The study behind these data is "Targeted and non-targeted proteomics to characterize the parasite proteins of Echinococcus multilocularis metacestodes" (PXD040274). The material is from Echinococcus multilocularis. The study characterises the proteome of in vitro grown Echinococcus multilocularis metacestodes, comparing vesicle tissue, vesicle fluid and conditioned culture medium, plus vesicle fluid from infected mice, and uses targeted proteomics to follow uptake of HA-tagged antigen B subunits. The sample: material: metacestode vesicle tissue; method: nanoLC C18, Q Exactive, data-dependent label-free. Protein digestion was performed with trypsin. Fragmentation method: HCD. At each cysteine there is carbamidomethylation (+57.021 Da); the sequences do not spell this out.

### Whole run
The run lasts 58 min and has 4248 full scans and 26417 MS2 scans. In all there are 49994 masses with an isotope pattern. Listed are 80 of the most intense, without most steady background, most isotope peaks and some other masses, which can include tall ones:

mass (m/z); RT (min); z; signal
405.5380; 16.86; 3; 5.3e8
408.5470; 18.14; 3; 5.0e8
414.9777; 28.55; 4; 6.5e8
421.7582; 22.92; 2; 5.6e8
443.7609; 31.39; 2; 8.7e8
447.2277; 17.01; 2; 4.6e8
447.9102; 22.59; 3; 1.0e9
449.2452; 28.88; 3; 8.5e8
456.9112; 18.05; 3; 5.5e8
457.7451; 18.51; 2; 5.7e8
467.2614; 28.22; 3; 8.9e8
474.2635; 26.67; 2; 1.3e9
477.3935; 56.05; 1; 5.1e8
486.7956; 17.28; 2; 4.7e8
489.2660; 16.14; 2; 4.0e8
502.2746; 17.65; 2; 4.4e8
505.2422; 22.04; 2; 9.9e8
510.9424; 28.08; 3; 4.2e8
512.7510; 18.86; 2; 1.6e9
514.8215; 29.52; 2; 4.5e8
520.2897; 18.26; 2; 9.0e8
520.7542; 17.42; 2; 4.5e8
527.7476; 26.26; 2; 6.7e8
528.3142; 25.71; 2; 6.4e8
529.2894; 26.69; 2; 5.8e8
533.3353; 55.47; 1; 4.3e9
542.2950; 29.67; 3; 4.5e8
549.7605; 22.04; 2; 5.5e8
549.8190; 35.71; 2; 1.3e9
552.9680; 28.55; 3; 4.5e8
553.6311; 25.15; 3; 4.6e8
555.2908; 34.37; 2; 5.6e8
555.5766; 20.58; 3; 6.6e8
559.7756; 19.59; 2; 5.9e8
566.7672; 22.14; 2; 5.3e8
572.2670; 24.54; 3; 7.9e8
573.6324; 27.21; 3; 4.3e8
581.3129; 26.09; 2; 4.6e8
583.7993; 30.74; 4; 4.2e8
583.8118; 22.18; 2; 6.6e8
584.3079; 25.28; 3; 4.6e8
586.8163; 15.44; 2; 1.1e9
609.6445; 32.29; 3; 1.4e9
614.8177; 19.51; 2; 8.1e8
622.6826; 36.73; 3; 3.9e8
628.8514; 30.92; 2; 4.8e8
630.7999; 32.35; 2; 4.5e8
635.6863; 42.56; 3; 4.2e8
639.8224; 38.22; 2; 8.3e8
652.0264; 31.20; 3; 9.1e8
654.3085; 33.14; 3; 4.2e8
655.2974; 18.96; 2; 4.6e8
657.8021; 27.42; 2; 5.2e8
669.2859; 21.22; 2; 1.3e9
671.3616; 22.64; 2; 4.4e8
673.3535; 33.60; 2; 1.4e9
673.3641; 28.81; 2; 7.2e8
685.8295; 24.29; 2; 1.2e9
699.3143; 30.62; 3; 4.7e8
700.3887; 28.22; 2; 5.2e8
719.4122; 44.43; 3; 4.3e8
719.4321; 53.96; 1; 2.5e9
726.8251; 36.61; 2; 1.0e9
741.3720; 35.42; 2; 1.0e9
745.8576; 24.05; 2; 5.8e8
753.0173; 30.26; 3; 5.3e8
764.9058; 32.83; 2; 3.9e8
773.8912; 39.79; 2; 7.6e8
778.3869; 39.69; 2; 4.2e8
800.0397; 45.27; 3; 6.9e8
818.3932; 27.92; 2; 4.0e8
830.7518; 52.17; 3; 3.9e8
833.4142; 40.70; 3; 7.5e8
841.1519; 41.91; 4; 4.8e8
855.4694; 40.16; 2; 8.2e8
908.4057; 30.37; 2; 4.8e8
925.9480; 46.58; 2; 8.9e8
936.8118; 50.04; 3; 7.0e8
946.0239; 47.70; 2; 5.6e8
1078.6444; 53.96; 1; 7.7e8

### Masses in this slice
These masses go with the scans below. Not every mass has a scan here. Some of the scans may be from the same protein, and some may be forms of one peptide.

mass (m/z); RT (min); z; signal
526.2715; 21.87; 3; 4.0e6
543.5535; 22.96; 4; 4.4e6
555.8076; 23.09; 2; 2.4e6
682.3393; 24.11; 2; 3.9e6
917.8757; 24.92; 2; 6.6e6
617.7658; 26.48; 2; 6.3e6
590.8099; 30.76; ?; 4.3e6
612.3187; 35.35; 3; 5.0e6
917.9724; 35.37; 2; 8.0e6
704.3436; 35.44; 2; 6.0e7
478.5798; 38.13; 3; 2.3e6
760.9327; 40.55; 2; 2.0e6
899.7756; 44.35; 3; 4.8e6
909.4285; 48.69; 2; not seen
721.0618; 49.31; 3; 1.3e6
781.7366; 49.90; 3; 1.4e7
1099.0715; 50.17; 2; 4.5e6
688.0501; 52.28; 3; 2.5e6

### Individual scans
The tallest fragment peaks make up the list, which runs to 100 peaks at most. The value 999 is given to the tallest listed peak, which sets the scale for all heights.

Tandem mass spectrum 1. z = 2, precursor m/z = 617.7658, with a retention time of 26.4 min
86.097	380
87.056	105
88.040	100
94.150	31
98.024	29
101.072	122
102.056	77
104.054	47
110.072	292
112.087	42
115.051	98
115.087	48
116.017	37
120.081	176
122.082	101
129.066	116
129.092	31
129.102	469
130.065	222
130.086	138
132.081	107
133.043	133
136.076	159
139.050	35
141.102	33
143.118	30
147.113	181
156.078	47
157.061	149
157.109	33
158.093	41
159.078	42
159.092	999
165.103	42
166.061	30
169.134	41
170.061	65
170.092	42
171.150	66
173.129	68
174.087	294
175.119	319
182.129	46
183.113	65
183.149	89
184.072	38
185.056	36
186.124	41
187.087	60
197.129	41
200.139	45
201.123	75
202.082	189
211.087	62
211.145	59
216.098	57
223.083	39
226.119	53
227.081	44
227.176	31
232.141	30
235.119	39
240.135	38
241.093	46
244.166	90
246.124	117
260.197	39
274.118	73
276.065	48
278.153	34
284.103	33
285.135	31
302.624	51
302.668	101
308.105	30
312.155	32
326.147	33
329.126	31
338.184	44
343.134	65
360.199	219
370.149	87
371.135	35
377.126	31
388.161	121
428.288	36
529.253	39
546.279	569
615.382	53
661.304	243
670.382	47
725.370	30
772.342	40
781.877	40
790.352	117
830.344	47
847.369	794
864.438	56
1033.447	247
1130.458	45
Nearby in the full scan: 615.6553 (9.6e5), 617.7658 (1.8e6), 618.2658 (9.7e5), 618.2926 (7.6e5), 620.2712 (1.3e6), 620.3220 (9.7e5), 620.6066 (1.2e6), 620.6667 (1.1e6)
Likeliest peptide: NSWGEDWGQR [99%]
Protein: Cathepsin L-like proteinase (EmCLP1, Q0WYD8)
Fragment assignments: 87.056 [a1] | 88.040 [imm(D)] | 101.072 [imm(Q)] | 102.056 [imm(E)] | 112.087 [imm(R-17)] | 157.109 [y1-18] | 158.093 [y1-17] | 159.092 [imm(W)] | 174.087 [a2] | 175.119 [y1] | 184.072 [b2-18] | 185.056 [b2-17] | 202.082 [b2] | 246.124 [internal SW-28] | 274.118 [internal SW] | 360.199 [y3] | 370.149 [b3-18] | 371.135 [b3-17] | 388.161 [b3] | 529.253 [y4-17] | 546.279 [y4] | 661.304 [y5] | 772.342 [y6-18] | 790.352 [y6] | 830.344 [y7-17] | 847.369 [y7] | 1033.447 [y8]

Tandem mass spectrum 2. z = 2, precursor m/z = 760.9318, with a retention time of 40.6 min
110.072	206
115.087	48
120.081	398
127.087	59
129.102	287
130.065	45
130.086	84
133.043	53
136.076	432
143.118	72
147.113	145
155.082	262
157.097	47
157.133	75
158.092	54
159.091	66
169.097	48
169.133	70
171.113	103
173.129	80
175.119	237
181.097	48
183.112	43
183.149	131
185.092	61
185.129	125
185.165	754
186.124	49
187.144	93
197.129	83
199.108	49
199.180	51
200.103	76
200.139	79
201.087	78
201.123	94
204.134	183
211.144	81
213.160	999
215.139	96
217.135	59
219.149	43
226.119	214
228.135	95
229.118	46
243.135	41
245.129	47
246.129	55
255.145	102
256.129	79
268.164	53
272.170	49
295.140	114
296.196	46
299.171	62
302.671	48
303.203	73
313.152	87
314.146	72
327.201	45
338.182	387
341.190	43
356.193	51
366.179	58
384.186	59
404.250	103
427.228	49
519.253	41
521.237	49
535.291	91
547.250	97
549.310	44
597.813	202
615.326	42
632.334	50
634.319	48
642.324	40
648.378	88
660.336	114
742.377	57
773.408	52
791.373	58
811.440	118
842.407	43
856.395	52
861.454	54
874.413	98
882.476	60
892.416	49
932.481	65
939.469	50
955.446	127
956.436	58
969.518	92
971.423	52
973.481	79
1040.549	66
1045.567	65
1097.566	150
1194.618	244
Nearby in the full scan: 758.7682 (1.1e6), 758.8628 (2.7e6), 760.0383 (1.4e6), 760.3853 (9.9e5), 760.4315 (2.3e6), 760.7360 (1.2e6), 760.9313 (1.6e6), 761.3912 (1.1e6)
Likeliest peptide: VLIPGASAYLMTVGK as its M+1 isotope [99%]
Protein: Phosphorylated adapter RNA export protein (EmuJ_000742200, A0A068Y5T1)
Fragment assignments: 129.102 [y1-18] | 130.086 [y1-17] | 136.076 [imm(Y)] | 147.113 [y1] | 185.165 [a2] | 186.124 [y2-18] | 204.134 [y2] | 213.160 [b2] | 226.119 [internal PGA] | 268.164 [internal IPG] | 303.203 [y3] | 313.152 [internal PGAS] | 384.186 [internal PGASA] | 404.250 [y4] | 535.291 [y5] | 547.250 [internal PGASAY] | 597.813 [y12(2+)] | 648.378 [y6] | 811.440 [y7] | 882.476 [y8] | 1040.549 [y10] | 1097.566 [y11] | 1194.618 [y12]

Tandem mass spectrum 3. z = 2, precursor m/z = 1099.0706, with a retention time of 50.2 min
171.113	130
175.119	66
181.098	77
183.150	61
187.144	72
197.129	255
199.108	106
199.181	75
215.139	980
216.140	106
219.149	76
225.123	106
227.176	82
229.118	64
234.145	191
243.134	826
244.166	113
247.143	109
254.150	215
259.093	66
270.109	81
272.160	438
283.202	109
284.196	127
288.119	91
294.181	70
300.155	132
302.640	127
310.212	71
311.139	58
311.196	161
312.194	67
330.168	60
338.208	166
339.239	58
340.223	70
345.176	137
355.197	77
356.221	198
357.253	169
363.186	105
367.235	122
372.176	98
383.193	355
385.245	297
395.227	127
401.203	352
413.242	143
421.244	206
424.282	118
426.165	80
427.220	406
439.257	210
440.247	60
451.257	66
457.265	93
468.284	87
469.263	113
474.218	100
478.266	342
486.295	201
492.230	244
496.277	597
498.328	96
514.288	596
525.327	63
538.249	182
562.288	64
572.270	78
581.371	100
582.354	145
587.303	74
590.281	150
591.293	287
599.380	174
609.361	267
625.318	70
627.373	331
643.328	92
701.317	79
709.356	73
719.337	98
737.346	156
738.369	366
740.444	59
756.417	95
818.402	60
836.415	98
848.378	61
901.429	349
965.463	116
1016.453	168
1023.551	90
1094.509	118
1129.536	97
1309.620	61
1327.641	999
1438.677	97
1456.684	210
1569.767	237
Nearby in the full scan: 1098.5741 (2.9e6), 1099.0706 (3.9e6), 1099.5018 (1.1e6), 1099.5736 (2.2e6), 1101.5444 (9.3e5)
Likeliest peptide: unassigned

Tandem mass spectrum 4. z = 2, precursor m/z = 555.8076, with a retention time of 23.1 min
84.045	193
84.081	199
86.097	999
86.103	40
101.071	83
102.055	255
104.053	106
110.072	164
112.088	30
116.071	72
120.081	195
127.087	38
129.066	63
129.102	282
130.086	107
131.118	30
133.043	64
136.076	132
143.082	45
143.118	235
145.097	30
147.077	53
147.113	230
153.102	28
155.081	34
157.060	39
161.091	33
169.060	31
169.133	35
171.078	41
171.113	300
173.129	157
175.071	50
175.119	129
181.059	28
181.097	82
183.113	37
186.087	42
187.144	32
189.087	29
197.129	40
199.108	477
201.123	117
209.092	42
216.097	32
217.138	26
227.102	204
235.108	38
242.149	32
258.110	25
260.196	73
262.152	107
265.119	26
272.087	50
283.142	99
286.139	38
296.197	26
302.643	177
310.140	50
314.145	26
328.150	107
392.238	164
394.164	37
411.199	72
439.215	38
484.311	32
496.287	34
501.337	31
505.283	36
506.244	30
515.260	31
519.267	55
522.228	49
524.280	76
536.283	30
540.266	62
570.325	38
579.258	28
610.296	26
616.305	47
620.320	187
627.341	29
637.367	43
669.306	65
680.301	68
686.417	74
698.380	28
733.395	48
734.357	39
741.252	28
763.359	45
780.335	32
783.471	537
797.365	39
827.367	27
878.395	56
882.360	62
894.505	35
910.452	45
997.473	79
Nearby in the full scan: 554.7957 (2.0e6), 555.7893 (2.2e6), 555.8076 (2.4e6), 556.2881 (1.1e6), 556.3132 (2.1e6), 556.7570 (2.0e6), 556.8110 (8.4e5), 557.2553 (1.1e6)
Likeliest peptide: TPEPGQQLLK [90%]
Protein: Prenylcysteine oxidase (EmuJ_000242100, A0A087W1Y7)
Fragment assignments: 84.045 [imm(E-18)] | 84.081 [imm(K-17)] | 86.097 [imm(L/I)] | 101.071 [imm(Q)] | 102.055 [imm(E)] | 129.102 [y1-18] | 130.086 [y1-17] | 147.113 [y1] | 171.113 [a2] | 181.097 [b2-18] | 199.108 [b2] | 260.196 [y2] | 310.140 [b3-18] | 314.145 [internal GQQ] | 328.150 [b3] | 392.238 [y7(2+)] | 411.199 [internal PGQQ] | 484.311 [y4-17] | 501.337 [y4] | 505.283 [y9(2+)] | 524.280 [internal PGQQL] | 637.367 [internal PGQQLL] | 686.417 [y6] | 783.471 [y7] | 894.505 [y8-18]
Probable co-eluting peptide: ISLQETYEK (2+), giving 201.123 [b2] | 439.215 [y3] | 540.266 [y4] | 669.306 [y5] | 797.365 [y6] | 910.452 [y7]

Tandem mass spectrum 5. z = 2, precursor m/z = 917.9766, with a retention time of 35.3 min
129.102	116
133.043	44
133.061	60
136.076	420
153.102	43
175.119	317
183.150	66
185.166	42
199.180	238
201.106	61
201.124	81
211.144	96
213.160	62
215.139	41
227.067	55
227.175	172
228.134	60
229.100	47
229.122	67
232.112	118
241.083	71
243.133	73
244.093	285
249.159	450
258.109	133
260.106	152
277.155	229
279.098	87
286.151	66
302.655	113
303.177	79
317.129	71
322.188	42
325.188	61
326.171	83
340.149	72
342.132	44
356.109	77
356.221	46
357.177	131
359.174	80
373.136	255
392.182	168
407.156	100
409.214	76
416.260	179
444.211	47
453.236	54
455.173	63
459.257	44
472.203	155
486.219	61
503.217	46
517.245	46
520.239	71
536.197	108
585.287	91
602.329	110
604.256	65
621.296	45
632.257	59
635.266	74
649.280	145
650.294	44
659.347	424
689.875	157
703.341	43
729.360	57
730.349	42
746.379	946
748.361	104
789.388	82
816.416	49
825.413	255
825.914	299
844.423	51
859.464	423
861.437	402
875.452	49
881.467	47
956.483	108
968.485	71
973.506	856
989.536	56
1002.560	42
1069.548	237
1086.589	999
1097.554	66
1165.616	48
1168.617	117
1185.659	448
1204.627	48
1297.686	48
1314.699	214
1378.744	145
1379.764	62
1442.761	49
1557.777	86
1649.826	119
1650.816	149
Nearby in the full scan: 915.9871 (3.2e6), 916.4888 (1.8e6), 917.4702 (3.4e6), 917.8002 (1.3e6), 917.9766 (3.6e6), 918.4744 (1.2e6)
Likeliest peptide: DIPMPLVTSGVEHGNLR [90%]
Protein: Elongator complex protein 3 (EmuJ_000482000, A0A068XYN8)
Fragment assignments: 175.119 [y1] | 201.124 [a2] | 229.122 [b2] | 326.171 [b3] | 689.875 [y13(2+)] | 746.379 [y14-18(2+)] | 881.467 [y8] | 968.485 [y9] | 1069.548 [y10] | 1168.617 [y11] | 1378.744 [y13]
Probable co-eluting peptide: LYDQEVLNLSGGELQR (2+), giving 277.155 [b2] | 303.177 [y2] | 392.182 [b3] | 416.260 [y3] | 520.239 [b4] | 602.329 [y5] | 649.280 [b5] | 659.347 [y6] | 859.464 [y8] | 861.437 [b7] | 973.506 [y9] | 1086.589 [y10] | 1185.659 [y11] | 1314.699 [y12] | 1442.761 [y13] | 1557.777 [y14]

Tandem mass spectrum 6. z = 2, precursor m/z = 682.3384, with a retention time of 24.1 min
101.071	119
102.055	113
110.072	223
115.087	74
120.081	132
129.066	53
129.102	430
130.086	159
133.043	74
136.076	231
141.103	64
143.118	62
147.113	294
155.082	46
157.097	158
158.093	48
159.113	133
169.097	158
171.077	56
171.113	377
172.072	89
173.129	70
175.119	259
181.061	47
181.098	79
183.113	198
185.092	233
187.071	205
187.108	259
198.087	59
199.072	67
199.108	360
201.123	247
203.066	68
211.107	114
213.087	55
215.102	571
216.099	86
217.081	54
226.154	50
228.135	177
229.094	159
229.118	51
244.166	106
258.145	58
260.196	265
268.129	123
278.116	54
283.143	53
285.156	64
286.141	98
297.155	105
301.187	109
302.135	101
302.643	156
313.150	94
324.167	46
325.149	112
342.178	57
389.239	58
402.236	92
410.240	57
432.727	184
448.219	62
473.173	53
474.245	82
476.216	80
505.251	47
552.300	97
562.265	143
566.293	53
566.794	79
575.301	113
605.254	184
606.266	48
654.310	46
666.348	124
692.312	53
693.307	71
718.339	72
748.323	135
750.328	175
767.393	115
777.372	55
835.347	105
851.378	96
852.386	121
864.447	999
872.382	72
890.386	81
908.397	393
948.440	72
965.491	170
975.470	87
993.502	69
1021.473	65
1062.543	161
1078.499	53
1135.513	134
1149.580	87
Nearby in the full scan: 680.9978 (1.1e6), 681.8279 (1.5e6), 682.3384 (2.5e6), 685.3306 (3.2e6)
Likeliest peptide: VDSPTPTNYELK [99%]
Protein: Hsp90 co chaperone tebp (EmuJ_001059400, A0A068YKV0)
Fragment assignments: 102.055 [imm(E)] | 129.102 [y1-18] | 130.086 [y1-17] | 136.076 [imm(Y)] | 147.113 [y1] | 187.108 [a2] | 215.102 [b2] | 260.196 [y2] | 268.129 [internal SPT-18] | 286.141 [internal SPT] | 302.135 [b3] | 313.150 [internal PTN] | 389.239 [y3] | 432.727 [y7(2+)] | 474.245 [y8-18(2+)] | 476.216 [internal PTNY] | 552.300 [y4] | 566.293 [y10-18(2+)] | 575.301 [y10(2+)] | 605.254 [internal PTNYE] | 666.348 [y5] | 718.339 [internal PTNYEL] | 767.393 [y6] | 864.447 [y7] | 965.491 [y8] | 1062.543 [y9] | 1149.580 [y10]

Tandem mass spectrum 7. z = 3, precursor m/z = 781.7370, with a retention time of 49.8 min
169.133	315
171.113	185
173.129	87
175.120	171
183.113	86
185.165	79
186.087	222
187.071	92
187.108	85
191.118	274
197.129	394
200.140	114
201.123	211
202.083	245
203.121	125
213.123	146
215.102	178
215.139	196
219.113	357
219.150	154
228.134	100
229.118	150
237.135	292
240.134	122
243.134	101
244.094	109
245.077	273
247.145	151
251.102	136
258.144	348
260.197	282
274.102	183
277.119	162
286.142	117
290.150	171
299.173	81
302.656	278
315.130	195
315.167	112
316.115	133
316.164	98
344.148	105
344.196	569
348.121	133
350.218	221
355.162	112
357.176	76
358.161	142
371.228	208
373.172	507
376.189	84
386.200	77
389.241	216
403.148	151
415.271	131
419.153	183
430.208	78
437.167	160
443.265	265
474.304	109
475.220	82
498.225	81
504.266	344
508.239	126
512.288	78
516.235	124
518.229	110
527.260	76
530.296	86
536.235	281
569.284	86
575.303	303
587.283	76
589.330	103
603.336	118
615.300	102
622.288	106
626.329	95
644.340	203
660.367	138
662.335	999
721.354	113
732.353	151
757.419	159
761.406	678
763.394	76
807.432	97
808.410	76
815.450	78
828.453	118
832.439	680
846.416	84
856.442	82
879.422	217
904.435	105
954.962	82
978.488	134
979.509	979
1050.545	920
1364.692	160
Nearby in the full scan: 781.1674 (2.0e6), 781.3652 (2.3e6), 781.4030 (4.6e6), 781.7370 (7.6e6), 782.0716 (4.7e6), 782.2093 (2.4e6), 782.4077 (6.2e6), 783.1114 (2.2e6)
Likeliest peptide: none found

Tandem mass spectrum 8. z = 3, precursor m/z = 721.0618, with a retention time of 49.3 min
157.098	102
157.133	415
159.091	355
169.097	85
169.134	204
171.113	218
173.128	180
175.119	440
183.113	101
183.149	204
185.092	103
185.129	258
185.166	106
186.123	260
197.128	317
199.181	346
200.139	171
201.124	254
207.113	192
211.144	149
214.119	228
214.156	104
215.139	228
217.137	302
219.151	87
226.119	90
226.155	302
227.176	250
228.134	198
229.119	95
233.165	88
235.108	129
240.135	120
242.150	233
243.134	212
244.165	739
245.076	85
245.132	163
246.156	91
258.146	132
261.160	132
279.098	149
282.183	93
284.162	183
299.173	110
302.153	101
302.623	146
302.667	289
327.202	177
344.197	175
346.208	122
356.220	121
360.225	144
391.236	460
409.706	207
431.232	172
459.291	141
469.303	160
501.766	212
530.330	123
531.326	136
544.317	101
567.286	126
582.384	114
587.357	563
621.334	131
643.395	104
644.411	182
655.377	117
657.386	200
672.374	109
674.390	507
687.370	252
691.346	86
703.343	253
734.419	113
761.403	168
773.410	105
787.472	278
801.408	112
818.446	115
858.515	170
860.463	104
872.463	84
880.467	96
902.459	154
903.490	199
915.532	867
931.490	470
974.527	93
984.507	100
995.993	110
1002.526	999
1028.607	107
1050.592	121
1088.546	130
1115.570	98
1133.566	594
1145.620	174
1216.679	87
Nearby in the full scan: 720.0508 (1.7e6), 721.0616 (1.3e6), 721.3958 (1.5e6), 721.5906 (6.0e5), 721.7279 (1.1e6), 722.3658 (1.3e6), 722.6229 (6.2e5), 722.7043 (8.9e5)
Likeliest peptide: KGVSFDSPIAMLGALSPVFPK [99%]
Protein: Prenylcysteine oxidase (EmuJ_000242100, A0A087W1Y7)
Fragment assignments: 169.097 [b2-17] | 186.123 [b2] | 226.155 [y2-18] | 242.150 [internal LGA] | 244.165 [y2] | 282.183 [internal PIA] | 284.162 [internal SPV] | 302.153 [internal MLG] | 344.197 [internal PVF] | 391.236 [y3] | 409.706 [b8(2+)] | 431.232 [internal SPVF] | 501.766 [b10(2+)] | 567.286 [b11(2+)] | 587.357 [y5] | 674.390 [y6] | 703.343 [b7-18] | 787.472 [y7] | 858.515 [y8] | 903.490 [a9] | 915.532 [y9] | 931.490 [b9] | 974.527 [a10] | 984.507 [b10-18] | 1002.526 [b10] | 1028.607 [y10] | 1133.566 [b11]

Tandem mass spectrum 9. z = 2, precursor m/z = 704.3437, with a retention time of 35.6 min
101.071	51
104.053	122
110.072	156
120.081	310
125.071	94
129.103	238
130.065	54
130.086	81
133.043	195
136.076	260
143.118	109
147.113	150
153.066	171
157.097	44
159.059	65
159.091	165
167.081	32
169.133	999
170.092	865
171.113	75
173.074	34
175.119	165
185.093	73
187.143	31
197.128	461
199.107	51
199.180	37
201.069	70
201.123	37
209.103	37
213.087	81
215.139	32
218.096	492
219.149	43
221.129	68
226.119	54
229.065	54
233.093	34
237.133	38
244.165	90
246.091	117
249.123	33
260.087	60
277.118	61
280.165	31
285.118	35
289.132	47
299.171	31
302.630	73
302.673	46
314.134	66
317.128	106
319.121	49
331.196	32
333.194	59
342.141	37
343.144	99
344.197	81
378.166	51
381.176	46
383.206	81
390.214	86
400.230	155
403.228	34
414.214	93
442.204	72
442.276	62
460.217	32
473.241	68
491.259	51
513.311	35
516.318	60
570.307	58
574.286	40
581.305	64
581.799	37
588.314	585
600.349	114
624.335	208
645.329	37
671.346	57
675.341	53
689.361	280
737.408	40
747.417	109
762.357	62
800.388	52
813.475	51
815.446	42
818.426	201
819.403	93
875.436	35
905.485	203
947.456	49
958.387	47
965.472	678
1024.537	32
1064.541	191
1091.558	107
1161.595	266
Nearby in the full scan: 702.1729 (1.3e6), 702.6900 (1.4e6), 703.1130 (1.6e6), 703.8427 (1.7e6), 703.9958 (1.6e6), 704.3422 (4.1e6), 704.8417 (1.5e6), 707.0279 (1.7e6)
Likeliest peptide: VGCWSAFSLPQR [95%]
Protein: Prenylcysteine oxidase (EmuJ_000242100, A0A087W1Y7)
Fragment assignments: 101.071 [imm(Q)] | 120.081 [imm(F)] | 129.103 [a2] | 133.043 [imm(C(cam))] | 157.097 [b2] | 159.091 [imm(W)] | 175.119 [y1] | 289.132 [a3] | 317.128 [b3] | 383.206 [y3-17] | 400.230 [y3] | 513.311 [y4] | 600.349 [y5] | 747.417 [y6] | 905.485 [y8] | 1091.558 [y9]
Probable co-eluting peptide: NMPVFETPTGWK (2+), giving 147.113 [y1] | 246.091 [b2] | 333.194 [y2] | 343.144 [b3] | 390.214 [y3] | 491.259 [y4] | 588.314 [y5] | 689.361 [y6] | 965.472 [y8] | 1064.541 [y9] | 1161.595 [y10]

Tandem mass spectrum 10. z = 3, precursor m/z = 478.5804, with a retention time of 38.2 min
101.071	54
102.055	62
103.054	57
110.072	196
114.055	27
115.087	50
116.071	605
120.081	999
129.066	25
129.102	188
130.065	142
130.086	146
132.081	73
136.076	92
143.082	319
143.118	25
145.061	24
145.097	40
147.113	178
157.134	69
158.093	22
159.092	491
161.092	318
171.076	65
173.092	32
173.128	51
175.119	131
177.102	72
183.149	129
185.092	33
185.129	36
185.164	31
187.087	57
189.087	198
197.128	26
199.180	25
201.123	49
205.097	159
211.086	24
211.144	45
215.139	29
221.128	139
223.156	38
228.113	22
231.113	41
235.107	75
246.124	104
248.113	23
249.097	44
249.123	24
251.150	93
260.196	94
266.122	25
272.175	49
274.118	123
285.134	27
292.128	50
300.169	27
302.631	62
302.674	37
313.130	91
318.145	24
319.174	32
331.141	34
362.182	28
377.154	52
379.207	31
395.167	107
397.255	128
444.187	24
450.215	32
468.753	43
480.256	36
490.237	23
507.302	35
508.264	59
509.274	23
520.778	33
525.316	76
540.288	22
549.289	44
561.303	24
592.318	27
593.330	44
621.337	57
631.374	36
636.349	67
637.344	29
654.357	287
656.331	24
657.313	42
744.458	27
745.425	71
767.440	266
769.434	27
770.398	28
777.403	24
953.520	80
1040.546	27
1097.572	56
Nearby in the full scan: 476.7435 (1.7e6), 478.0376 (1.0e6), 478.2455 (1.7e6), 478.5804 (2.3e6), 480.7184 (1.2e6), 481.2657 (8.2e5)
Likeliest peptide: STFGSWLEQHLK as its M+1 isotope [99%]
Protein: Prenylcysteine oxidase (EmuJ_000242100, A0A087W1Y7)
Fragment assignments: 101.071 [imm(Q)] | 102.055 [imm(E)] | 110.072 [imm(H)] | 120.081 [imm(F)] | 129.102 [y1-18] | 130.086 [y1-17] | 145.061 [internal GS] | 147.113 [y1] | 159.092 [imm(W)] | 161.092 [a2] | 171.076 [b2-18] | 177.102 [internal FG-28] | 189.087 [b2] | 205.097 [internal FG] | 221.128 [internal TF-28] | 223.156 [internal HL-28] | 231.113 [internal TF-18] | 246.124 [internal SW-28] | 249.123 [internal TF] | 251.150 [internal HL] | 260.196 [y2] | 266.122 [internal QH] | 272.175 [internal WL-28] | 274.118 [internal SW] | 292.128 [internal FGS] | 300.169 [internal WL] | 313.130 [internal GSW-18] | 318.145 [b3-18] | 331.141 [internal GSW] | 377.154 [internal EQH-18] | 379.207 [internal QHL] | 395.167 [internal EQH] | 397.255 [y3] | 468.753 [y7-17(2+)] | 507.302 [y4-18] | 520.778 [y8(2+)] | 525.316 [y4] | 540.288 [y9-18(2+)] | 549.289 [y9(2+)] | 636.349 [y5-18] | 654.357 [y5] | 767.440 [y6] | 953.520 [y7] | 1040.546 [y8] | 1097.572 [y9]

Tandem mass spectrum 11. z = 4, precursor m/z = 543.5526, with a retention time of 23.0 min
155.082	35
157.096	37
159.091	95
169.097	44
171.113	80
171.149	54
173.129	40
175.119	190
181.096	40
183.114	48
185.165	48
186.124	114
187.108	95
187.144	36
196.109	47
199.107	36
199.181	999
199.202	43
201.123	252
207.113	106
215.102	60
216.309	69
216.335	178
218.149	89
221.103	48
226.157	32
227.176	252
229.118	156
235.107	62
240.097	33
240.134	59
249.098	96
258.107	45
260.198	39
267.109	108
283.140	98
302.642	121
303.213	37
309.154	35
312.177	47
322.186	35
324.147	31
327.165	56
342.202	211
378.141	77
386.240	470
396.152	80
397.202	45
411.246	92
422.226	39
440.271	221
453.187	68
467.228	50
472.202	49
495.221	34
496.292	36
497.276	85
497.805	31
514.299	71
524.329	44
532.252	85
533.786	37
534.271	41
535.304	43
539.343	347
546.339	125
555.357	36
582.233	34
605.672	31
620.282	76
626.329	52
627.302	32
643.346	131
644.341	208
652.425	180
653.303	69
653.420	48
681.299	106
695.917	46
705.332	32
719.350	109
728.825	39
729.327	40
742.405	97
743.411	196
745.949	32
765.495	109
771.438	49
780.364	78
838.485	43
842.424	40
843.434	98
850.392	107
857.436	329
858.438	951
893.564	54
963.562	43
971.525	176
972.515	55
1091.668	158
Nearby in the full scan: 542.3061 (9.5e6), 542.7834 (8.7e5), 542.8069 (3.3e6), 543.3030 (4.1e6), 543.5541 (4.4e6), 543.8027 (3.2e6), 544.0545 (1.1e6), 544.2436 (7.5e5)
Likeliest peptide: no peptide assigned
Several fragments fit a peptide of similar m/z: LLDVEQPAAK (2+), giving 218.149 [y2] | 227.176 [b2] | 342.202 [b3] | 386.240 [y4] | 514.299 [y5] | 742.405 [y7] | 857.436 [y8]

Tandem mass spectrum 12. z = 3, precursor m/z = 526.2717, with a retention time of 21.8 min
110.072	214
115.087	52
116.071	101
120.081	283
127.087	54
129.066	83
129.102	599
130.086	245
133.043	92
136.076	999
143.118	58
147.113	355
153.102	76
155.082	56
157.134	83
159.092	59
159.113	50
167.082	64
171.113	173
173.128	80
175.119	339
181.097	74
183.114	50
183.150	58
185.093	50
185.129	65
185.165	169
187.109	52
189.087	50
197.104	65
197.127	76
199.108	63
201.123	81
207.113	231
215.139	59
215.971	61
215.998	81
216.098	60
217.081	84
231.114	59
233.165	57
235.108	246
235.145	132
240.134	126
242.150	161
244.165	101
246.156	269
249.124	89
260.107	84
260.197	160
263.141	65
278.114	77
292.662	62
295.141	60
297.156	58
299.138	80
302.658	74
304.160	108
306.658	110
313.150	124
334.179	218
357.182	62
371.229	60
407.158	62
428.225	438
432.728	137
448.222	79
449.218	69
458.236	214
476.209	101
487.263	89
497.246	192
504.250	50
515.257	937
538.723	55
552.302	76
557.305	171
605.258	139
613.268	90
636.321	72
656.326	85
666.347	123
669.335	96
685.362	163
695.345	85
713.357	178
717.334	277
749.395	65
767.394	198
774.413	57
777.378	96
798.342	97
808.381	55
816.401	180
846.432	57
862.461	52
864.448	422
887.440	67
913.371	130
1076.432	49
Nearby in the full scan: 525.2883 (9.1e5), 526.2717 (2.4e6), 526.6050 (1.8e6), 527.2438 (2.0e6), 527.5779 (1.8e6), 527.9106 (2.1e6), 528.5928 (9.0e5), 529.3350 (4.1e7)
Compared with scan 6, the neutral mass is about 213.13 Da heavier. Recurring here: scan 6's y1, y2, y4, y5, y6, y7 and y7(2+). Moved by the same mass: scan 6's b2 to 428.225 (b4 here), b3 to 515.257 (b5 here).
Likeliest peptide: GRVDSPTPTNYELK [99%]
Protein: Hsp90 co chaperone tebp (EmuJ_001059400, A0A068YKV0)
Fragment assignments: 129.102 [y1-18] | 130.086 [y1-17] | 136.076 [imm(Y)] | 147.113 [y1] | 197.104 [b2-17] | 249.124 [b5-18(2+)] | 260.197 [y2] | 295.141 [internal PTN-18] | 306.658 [b6(2+)] | 313.150 [internal PTN] | 357.182 [b7(2+)] | 371.229 [y3-18] | 407.158 [internal NYE] | 428.225 [b4] | 432.728 [y7(2+)] | 458.236 [internal RVDS] | 487.263 [a5] | 497.246 [b5-18] | 504.250 [b10-18(2+)] | 515.257 [b5] | 552.302 [y4] | 605.258 [internal PTNYE] | 666.347 [y5] | 685.362 [a7] | 695.345 [b7-18] | 713.357 [b7] | 767.394 [y6] | 846.432 [y7-18] | 864.448 [y7]

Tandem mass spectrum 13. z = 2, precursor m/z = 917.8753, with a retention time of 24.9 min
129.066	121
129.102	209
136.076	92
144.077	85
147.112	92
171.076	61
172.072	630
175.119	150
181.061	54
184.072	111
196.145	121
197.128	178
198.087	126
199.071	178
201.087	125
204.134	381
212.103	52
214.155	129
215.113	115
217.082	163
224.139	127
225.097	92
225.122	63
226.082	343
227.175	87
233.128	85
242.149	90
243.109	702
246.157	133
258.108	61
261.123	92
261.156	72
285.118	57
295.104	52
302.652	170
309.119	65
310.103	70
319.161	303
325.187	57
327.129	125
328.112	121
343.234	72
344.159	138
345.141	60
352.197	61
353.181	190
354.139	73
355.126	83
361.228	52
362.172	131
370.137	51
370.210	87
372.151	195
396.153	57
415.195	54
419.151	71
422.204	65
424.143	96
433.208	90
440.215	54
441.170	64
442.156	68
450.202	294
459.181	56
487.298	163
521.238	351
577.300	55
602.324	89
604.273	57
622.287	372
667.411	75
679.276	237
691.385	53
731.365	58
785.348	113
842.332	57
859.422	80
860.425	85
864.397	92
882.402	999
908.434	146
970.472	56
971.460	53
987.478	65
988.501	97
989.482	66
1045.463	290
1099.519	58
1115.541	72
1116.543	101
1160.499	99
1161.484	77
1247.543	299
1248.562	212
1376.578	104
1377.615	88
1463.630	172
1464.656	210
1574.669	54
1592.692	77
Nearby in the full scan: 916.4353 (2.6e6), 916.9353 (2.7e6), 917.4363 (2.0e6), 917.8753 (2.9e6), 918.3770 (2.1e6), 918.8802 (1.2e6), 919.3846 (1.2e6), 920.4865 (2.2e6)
Likeliest peptide: NGAESESDYPYTAMDGK [99%]
Protein: Cathepsin L-like proteinase (EmCLP1, Q0WYD8)
Fragment assignments: 129.066 [internal GA] | 129.102 [y1-18] | 136.076 [imm(Y)] | 144.077 [a2] | 147.112 [y1] | 172.072 [b2] | 199.071 [internal ES-18] | 201.087 [internal AE] | 204.134 [y2] | 215.113 [a3] | 217.082 [internal ES] | 225.097 [b3-18] | 226.082 [b3-17] | 233.128 [internal YP-28] | 243.109 [b3] | 258.108 [internal GAE] | 261.123 [internal YP] | 319.161 [y3] | 344.159 [internal PYT-18] | 345.141 [internal GAES] | 354.139 [b4-18] | 355.126 [b4-17] | 362.172 [internal PYT] | 372.151 [b4] | 433.208 [internal PYTA] | 441.170 [b5-18] | 442.156 [b5-17] | 450.202 [y4] | 459.181 [b5] | 521.238 [y5] | 604.273 [y6-18] | 622.287 [y6] | 679.276 [internal PYTAMD] | 785.348 [y7] | 864.397 [y8-18] | 882.402 [y8] | 1045.463 [y9] | 1160.499 [y10] | 1376.578 [y12]
Probable co-eluting peptide: QLQSEMQQQEDQIAR (2+), giving 175.119 [y1] | 242.149 [b2] | 246.157 [y2] | 370.210 [b3] | 487.298 [y4] | 602.324 [y5] | 731.365 [y6] | 859.422 [y7] | 1115.541 [y9]

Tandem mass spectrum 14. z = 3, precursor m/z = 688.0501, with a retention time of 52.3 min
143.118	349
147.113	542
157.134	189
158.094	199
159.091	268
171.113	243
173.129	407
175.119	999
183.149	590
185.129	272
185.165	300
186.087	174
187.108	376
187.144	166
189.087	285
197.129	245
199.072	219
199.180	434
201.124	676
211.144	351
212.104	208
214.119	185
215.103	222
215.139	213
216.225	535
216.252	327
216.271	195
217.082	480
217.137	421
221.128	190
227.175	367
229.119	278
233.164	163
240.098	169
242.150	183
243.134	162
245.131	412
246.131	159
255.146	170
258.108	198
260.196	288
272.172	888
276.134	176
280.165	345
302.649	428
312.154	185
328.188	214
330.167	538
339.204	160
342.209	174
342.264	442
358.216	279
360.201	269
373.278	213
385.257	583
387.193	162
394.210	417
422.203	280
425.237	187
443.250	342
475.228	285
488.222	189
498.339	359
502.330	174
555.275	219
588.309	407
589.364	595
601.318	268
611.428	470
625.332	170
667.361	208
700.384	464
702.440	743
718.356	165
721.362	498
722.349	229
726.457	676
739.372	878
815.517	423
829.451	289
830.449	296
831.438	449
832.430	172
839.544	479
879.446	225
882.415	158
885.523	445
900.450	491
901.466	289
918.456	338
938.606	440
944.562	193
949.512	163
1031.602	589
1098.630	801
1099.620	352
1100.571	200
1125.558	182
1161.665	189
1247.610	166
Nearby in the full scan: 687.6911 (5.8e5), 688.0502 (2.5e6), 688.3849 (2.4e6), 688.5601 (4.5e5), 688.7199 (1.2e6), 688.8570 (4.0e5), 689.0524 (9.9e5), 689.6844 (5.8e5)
Likeliest peptide: KEELTVMSISEIISELLK [99%]
Protein: Elongator complex protein 3 (EmuJ_000482000, A0A068XYN8)
Fragment assignments: 147.113 [y1] | 187.144 [y3(2+)] | 260.196 [y2] | 373.278 [y3] | 387.193 [b3] | 502.330 [y4] | 589.364 [y5] | 601.318 [b5] | 700.384 [b6] | 702.440 [y6] | 815.517 [y7] | 831.438 [b7] | 900.450 [b8-18] | 918.456 [b8] | 944.562 [y8] | 949.512 [b17-18(2+)] | 1031.602 [y9] | 1100.571 [b10-18] | 1247.610 [b11]

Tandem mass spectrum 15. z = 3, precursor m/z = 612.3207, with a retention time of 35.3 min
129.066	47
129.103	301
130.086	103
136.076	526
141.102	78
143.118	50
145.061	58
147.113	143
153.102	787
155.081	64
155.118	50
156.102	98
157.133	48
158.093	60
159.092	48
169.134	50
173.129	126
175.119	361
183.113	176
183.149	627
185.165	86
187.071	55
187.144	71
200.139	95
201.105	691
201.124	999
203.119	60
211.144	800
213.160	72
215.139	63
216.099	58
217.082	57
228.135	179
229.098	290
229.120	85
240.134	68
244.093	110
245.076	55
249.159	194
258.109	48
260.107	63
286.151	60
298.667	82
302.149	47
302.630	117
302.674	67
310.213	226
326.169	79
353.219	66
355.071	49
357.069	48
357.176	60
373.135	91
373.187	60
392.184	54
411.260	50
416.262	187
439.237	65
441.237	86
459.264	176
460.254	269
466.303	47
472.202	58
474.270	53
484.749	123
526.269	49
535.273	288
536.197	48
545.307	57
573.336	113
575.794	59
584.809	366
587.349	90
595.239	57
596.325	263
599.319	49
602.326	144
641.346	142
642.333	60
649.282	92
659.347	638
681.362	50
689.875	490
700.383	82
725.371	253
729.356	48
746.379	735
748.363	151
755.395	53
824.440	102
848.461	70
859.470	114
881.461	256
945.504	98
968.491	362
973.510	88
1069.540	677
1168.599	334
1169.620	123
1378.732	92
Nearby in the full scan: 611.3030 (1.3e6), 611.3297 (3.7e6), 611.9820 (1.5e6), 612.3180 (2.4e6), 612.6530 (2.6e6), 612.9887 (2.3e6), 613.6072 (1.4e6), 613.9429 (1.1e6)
Same neutral mass as scan 5, at another charge and at about the same time. Recurring here: scan 5's b3, y1, y8, y9, y10, y11, y13 and y13(2+).
Likeliest peptide: DIPMPLVTSGVEHGNLR [99%]
Protein: Elongator complex protein 3 (EmuJ_000482000, A0A068XYN8)
Fragment assignments: 158.093 [y1-17] | 175.119 [y1] | 201.124 [a2] | 229.120 [b2] | 298.667 [y5(2+)] | 310.213 [internal PLV] | 326.169 [b3] | 411.260 [internal PLVT] | 439.237 [internal IPMP] | 441.237 [y8(2+)] | 459.264 [y4] | 484.749 [y9(2+)] | 526.269 [y10-18(2+)] | 535.273 [y10(2+)] | 575.794 [y11-18(2+)] | 584.809 [y11(2+)] | 596.325 [y5] | 641.346 [y12(2+)] | 681.362 [y13-17(2+)] | 689.875 [y13(2+)] | 725.371 [y6] | 746.379 [y14-18(2+)] | 755.395 [y14(2+)] | 824.440 [y7] | 881.461 [y8] | 968.491 [y9] | 1069.540 [y10] | 1168.599 [y11] | 1378.732 [y13]

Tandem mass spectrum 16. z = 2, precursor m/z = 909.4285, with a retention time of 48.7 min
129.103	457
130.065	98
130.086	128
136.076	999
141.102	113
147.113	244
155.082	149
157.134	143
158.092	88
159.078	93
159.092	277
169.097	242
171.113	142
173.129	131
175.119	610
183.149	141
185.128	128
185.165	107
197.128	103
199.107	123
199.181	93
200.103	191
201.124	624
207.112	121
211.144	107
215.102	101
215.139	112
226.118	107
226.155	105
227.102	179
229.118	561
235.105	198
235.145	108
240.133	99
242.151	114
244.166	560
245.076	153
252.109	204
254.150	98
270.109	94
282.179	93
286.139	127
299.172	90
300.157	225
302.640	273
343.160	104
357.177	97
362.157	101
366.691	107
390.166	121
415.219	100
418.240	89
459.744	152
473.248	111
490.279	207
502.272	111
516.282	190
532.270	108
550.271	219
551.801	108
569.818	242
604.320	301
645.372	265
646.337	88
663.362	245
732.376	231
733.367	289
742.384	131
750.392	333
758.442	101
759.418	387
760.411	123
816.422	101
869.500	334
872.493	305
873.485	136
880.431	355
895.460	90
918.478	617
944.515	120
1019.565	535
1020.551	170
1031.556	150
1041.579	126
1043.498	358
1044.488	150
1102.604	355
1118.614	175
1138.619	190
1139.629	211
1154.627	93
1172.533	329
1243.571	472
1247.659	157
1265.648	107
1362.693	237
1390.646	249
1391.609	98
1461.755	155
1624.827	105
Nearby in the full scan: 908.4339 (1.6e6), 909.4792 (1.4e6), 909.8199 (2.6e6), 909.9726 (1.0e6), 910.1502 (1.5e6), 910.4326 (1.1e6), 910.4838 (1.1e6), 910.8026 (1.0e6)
Likeliest peptide: DLAQFAEYFENPAFR [99%]
Protein: Elongator complex protein 3 (EmuJ_000482000, A0A068XYN8)
Fragment assignments: 136.076 [imm(Y)] | 158.092 [y1-17] | 175.119 [y1] | 201.124 [a2] | 229.118 [b2] | 300.157 [b3] | 473.248 [y4-17] | 490.279 [y4] | 604.320 [y5] | 733.367 [y6] | 880.431 [y7] | 1043.498 [y8] | 1172.533 [y9] | 1243.571 [y10] | 1390.646 [y11]

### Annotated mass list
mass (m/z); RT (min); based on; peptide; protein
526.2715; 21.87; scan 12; GRVDSPTPTNYELK; Hsp90 co chaperone tebp (A0A068YKV0)
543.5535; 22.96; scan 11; unknown; -
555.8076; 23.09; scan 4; TPEPGQQLLK; Prenylcysteine oxidase (A0A087W1Y7)
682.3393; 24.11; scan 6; VDSPTPTNYELK; Hsp90 co chaperone tebp (A0A068YKV0)
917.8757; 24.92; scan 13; NGAESESDYPYTAMDGK; EmCLP1
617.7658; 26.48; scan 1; NSWGEDWGQR; EmCLP1
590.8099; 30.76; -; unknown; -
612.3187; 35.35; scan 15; DIPMPLVTSGVEHGNLR; Elongator complex protein 3 (A0A068XYN8)
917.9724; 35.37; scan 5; DIPMPLVTSGVEHGNLR; Elongator complex protein 3 (A0A068XYN8)
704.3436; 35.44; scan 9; VGCWSAFSLPQR; Prenylcysteine oxidase (A0A087W1Y7)
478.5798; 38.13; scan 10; STFGSWLEQHLK as its M+1 isotope; Prenylcysteine oxidase (A0A087W1Y7)
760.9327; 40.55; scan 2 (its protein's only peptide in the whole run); VLIPGASAYLMTVGK as its M+1 isotope; Phosphorylated adapter RNA export protein (A0A068Y5T1) (rests on one peptide)
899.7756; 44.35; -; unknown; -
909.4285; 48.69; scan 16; DLAQFAEYFENPAFR; Elongator complex protein 3 (A0A068XYN8)
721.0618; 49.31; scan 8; KGVSFDSPIAMLGALSPVFPK; Prenylcysteine oxidase (A0A087W1Y7)
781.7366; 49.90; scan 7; unknown; -
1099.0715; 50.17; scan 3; unknown; -
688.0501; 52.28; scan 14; KEELTVMSISEIISELLK; Elongator complex protein 3 (A0A068XYN8)

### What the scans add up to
- Scans 1 and 13: 2 peptides of Cathepsin L-like proteinase (EmCLP1, Q0WYD8). These scans cover residues 201-217 and 305-314 of its 338 residues.
- Scans 4, 8, 9 and 10: 4 peptides of Prenylcysteine oxidase (EmuJ_000242100, A0A087W1Y7). These scans cover residues 155-175, 179-190 and 395-416 of its 495 residues.
- Scans 5, 14, 15 and 16: 3 peptides of Elongator complex protein 3 (EmuJ_000482000, A0A068XYN8). These scans cover residues 13-30, 229-243 and 300-316 of its 490 residues.
- Scans 6 and 12: 2 peptides of Hsp90 co chaperone tebp (EmuJ_001059400, A0A068YKV0). These scans cover residues 47-60 of its 220 residues.